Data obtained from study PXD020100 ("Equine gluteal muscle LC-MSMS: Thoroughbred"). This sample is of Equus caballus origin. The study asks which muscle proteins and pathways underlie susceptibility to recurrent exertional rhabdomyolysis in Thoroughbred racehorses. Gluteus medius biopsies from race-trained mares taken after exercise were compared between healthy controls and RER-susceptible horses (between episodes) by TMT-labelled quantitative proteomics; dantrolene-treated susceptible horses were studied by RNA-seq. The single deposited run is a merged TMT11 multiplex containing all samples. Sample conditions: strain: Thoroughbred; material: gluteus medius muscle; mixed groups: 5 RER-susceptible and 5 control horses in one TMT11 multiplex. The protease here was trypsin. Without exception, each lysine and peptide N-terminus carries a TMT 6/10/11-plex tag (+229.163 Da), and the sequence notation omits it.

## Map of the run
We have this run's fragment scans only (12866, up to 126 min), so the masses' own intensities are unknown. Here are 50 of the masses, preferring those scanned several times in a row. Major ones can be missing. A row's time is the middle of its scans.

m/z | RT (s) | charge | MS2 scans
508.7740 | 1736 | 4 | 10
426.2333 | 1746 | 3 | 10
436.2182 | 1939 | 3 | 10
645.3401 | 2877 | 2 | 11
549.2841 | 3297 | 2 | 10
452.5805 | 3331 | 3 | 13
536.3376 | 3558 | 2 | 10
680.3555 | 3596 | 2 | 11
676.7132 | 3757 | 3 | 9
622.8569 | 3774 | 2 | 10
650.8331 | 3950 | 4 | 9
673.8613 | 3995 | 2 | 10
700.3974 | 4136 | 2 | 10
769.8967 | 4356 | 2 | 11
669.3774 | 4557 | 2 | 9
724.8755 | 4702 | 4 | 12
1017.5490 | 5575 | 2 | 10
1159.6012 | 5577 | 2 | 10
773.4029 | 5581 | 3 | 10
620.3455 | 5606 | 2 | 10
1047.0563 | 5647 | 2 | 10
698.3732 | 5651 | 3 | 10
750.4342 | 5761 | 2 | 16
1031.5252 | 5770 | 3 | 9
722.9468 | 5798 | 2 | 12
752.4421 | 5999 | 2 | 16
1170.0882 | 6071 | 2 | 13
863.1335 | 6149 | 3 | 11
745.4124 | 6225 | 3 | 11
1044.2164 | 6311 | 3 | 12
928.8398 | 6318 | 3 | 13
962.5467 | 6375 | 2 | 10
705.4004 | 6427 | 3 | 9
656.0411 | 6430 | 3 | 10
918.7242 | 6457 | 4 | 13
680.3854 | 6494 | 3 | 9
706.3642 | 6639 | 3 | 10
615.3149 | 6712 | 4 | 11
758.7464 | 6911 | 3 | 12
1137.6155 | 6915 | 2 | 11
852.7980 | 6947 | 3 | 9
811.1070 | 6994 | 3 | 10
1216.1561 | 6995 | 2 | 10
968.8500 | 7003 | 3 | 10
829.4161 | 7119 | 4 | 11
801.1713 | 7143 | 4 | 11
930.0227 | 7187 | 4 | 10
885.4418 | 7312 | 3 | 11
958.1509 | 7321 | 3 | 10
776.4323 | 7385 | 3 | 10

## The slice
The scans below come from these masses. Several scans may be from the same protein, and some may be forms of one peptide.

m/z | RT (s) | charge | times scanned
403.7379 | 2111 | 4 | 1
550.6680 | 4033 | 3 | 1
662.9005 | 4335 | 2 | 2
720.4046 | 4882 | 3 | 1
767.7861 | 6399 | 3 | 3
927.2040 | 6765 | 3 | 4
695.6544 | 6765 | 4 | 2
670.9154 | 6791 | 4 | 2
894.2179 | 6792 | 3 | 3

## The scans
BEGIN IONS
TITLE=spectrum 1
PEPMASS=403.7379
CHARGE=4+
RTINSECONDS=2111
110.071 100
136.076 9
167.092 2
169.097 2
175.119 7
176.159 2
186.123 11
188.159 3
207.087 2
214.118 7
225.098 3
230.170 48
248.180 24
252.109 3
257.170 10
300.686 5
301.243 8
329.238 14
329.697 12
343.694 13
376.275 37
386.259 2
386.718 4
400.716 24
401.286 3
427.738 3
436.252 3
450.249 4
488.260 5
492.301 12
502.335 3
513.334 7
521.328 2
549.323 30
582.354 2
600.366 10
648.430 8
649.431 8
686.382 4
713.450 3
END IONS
Call: VYGHNVISHK
Match probability: 99%
Protein: Kelch-like protein 41 (KLHL41, F6W4S0)
Fragment assignments: H immonium (110.071), Y immonium (136.076), NV-CO internal (186.123), SH-H2O internal (207.087), NV internal (214.118), SH internal (225.098), whole tag (230.170), HN internal (252.109), y2++ (257.170), y3++ (300.686), a1+ (301.243), b1+ (329.238), b4++ (343.694), y1+ (376.275), b5++ (400.716), b6++ (450.249), b2+ (492.301), y2+ (513.334), a3+ (521.328), b3+ (549.323), y3-H2O+ (582.354), y3+ (600.366), b4+ (686.382), y4+ (713.450)

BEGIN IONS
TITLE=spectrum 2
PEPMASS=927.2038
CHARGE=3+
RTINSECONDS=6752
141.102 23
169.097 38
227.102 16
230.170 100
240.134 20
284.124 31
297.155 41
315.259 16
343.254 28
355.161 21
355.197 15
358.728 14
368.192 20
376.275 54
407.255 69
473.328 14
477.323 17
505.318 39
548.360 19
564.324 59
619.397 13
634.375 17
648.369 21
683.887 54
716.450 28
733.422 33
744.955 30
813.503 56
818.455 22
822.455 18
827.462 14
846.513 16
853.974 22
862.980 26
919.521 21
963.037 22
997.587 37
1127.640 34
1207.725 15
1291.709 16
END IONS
Call: LYQSTLLQDGLKDLLDEK
Match probability: 99%
Protein: Kelch-like protein 41 (KLHL41, F6W4S0)
Fragment assignments: whole tag (230.170), a1+ (315.259), b1+ (343.254), y1+ (376.275), y2+ (505.318), b3+ (634.375), y8++ (716.450), y4+ (733.422), y9++ (744.955), b5+ (822.455), y5+ (846.513), b9+ (1291.709)

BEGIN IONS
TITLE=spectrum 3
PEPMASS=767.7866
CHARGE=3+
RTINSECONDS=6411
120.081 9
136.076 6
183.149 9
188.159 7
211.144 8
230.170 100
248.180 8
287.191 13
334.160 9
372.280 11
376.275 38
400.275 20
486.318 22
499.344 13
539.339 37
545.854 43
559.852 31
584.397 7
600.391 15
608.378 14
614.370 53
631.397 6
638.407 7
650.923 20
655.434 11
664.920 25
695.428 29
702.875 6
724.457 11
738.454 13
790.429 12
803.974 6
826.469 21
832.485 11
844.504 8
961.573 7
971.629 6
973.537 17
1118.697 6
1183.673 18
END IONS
Call: no peptide assigned

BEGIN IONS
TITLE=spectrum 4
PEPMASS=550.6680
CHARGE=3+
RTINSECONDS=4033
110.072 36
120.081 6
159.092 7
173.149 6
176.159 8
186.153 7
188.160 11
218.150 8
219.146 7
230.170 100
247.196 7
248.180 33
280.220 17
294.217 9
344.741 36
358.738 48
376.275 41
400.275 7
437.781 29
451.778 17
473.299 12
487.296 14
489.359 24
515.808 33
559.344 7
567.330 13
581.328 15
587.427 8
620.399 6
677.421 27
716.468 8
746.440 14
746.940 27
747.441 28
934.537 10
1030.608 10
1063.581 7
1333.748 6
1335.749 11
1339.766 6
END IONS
Call: KEWAGMLK
Match probability: 99%
Protein: Kelch-like protein 41 (KLHL41, F6W4S0)
Fragment assignments: W immonium (159.092), whole tag (230.170), b1++ (294.217), b2++ (358.738), y1+ (376.275), b3++ (451.778), b4++ (487.296), y2+ (489.359), b5++ (515.808), b6++ (581.328), b1+ (587.427), y3+ (620.399), y4+ (677.421), b2+ (716.468), y6+ (934.537), b5+ (1030.608), y7+ (1063.581)

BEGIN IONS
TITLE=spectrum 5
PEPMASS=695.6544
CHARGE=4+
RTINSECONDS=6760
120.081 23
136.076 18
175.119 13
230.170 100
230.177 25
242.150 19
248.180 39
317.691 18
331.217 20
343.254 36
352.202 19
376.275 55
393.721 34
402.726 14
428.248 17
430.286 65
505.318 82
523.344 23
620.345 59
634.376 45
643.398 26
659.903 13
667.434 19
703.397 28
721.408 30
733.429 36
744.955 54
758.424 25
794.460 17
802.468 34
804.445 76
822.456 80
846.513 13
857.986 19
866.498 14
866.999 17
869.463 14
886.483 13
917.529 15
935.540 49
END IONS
The same neutral mass as scan 2, at another charge and at about the same time. The peaks in common include scan 2's b1+, b3+, b5+, y1+, y2+, y4+, y5+ and y9++.
Call: LYQSTLLQDGLKDLLDEK
Match probability: 99%
Protein: Kelch-like protein 41 (KLHL41, F6W4S0)
Fragment assignments: Y immonium (136.076), whole tag (230.170), LQ internal (242.150), b1+ (343.254), y1+ (376.275), y2+ (505.318), y3+ (620.345), b3+ (634.376), DGLK internal (643.398), y7++ (659.903), b4-H2O+ (703.397), b4+ (721.408), y4+ (733.429), y9++ (744.955), a5+ (794.460), y10++ (802.468), b5-H2O+ (804.445), b5+ (822.456), y5+ (846.513), y11-NH3++ (857.986), y11++ (866.498), y11++ iso1 (866.999), b6-H2O+ (917.529), b6+ (935.540)

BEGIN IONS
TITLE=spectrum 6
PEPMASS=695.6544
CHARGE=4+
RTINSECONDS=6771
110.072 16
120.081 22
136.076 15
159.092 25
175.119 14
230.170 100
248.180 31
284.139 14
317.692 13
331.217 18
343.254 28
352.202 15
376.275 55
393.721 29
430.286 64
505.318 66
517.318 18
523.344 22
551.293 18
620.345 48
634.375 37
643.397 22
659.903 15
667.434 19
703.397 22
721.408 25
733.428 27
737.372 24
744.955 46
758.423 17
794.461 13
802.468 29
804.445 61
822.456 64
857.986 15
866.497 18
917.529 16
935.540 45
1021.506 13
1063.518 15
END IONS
Same precursor as scan 5 and at about the same time. Shared peaks include that scan's y1+, y2+, y3+, y4+, y7++, y9++, y10++ and y11++.
Call: LYQSTLLQDGLKDLLDEK
Match probability: 99%
Protein: Kelch-like protein 41 (KLHL41, F6W4S0)
Fragment assignments: Y immonium (136.076), whole tag (230.170), b1+ (343.254), y1+ (376.275), y2+ (505.318), y3+ (620.345), b3+ (634.375), DGLK internal (643.397), y7++ (659.903), b4-H2O+ (703.397), b4+ (721.408), y4+ (733.428), y9++ (744.955), a5+ (794.461), y10++ (802.468), b5-H2O+ (804.445), b5+ (822.456), y11-NH3++ (857.986), y11++ (866.497), b6-H2O+ (917.529), b6+ (935.540)

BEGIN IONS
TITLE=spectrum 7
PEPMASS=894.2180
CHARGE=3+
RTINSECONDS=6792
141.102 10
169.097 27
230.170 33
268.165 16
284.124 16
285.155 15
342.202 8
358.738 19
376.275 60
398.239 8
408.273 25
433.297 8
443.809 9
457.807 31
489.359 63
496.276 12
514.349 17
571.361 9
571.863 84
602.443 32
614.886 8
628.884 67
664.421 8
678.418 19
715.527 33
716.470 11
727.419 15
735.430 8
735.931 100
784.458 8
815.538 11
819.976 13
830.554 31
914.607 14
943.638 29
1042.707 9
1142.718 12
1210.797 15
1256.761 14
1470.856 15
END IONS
Call: KEVVLDNVDPAVLDLIIK
Match probability: 99%
Protein: Kelch-like protein 41 (KLHL41, F6W4S0)
Fragment assignments: PA-CO internal (141.102), PA internal (169.097), whole tag (230.170), PAV internal (268.165), DPA internal (284.124), LDL internal (342.202), b2++ (358.738), y1+ (376.275), b3++ (408.273), b4++ (457.807), y2+ (489.359), PAVLD internal (496.276), b5++ (514.349), b6++ (571.863), y3+ (602.443), b7++ (628.884), b8++ (678.418), y4+ (715.527), b2+ (716.470), b9-NH3++ (727.419), b9++ (735.931), b10++ (784.458), b3+ (815.538), b11++ (819.976), y5+ (830.554), b4+ (914.607), y6+ (943.638), y7+ (1042.707), b6+ (1142.718), y9+ (1210.797), b7+ (1256.761), b9+ (1470.856)

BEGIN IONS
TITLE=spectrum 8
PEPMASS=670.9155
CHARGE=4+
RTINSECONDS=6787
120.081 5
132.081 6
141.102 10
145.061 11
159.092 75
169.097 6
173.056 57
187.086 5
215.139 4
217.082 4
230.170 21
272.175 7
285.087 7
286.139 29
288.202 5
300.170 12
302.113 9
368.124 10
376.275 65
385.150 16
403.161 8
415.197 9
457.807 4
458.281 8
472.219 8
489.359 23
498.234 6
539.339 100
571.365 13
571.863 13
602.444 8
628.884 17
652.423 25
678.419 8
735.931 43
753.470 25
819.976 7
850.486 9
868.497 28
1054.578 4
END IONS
Same neutral mass as scan 7, in a different charge state and at about the same time. Recurring here: scan 7's b6++, b7++, b8++, b9++, b11++, y1+, y2+ and y3+.
Call: KEVVLDNVDPAVLDLIIK
Match probability: 99%
Protein: Kelch-like protein 41 (KLHL41, F6W4S0)
Fragment assignments: whole tag (230.170), y1+ (376.275), b4++ (457.807), y2+ (489.359), b6++ (571.863), y3+ (602.444), b7++ (628.884), b8++ (678.419), b9++ (735.931), b11++ (819.976)

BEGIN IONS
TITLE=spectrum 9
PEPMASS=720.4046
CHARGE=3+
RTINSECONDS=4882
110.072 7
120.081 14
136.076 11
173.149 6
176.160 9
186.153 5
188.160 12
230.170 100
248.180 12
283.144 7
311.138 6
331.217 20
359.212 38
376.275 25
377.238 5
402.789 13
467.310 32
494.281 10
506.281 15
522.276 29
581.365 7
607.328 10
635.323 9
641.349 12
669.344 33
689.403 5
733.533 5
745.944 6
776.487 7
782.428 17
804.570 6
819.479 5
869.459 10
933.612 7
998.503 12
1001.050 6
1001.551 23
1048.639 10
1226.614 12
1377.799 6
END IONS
Call: EYFLSEIDEAKK
Match probability: 99%
Protein: Kelch-like protein 41 (KLHL41, F6W4S0)
Fragment assignments: F immonium (120.081), Y immonium (136.076), whole tag (230.170), YF-CO internal (283.144), YF internal (311.138), a1+ (331.217), b1+ (359.212), y1+ (376.275), y3++ (402.789), y4++ (467.310), a2+ (494.281), b2+ (522.276), y6++ (581.365), a3+ (641.349), b3+ (669.344), y8++ (689.403), y2+ (733.533), y9++ (745.944), b4+ (782.428), y3+ (804.570), y10++ (819.479), b5+ (869.459), y4+ (933.612), b6+ (998.503), y5+ (1048.639), b8+ (1226.614), y8+ (1377.799)

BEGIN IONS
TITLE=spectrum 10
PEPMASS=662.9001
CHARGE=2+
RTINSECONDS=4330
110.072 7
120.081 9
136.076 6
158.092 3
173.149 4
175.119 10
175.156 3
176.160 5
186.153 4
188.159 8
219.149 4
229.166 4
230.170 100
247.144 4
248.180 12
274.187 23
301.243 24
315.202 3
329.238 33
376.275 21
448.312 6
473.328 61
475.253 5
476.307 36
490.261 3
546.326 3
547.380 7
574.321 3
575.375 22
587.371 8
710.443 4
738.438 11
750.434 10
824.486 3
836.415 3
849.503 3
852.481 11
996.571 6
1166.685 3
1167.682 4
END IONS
Call: VFVYNPK
Match probability: 99%
Protein: Kelch-like protein 41 (KLHL41, F6W4S0)
Fragment assignments: F immonium (120.081), Y immonium (136.076), FV-CO internal (219.149), whole tag (230.170), FV internal (247.144), a1+ (301.243), b1+ (329.238), y1+ (376.275), a2+ (448.312), y2+ (473.328), b2+ (476.307), a3+ (547.380), b3+ (575.375), y3+ (587.371), a4+ (710.443), b4+ (738.438), y4+ (750.434), a5+ (824.486), y5+ (849.503), b5+ (852.481), y6+ (996.571)

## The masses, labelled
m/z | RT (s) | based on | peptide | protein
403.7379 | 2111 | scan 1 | VYGHNVISHK | KLHL41
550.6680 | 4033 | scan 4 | KEWAGMLK | KLHL41
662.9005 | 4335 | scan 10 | VFVYNPK | KLHL41
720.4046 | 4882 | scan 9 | EYFLSEIDEAKK | KLHL41
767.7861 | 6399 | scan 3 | no label | -
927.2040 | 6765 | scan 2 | LYQSTLLQDGLKDLLDEK | KLHL41
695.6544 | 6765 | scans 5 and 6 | LYQSTLLQDGLKDLLDEK | KLHL41
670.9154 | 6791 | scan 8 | KEVVLDNVDPAVLDLIIK | KLHL41
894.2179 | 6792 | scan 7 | KEVVLDNVDPAVLDLIIK | KLHL41

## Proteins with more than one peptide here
- Scans 1, 2, 4, 5, 6, 7, 8, 9 and 10: 6 peptides of Kelch-like protein 41 (KLHL41, F6W4S0). These scans cover residues 37-54, 84-113, 461-470, 489-495 and 600-607 of its 630 residues.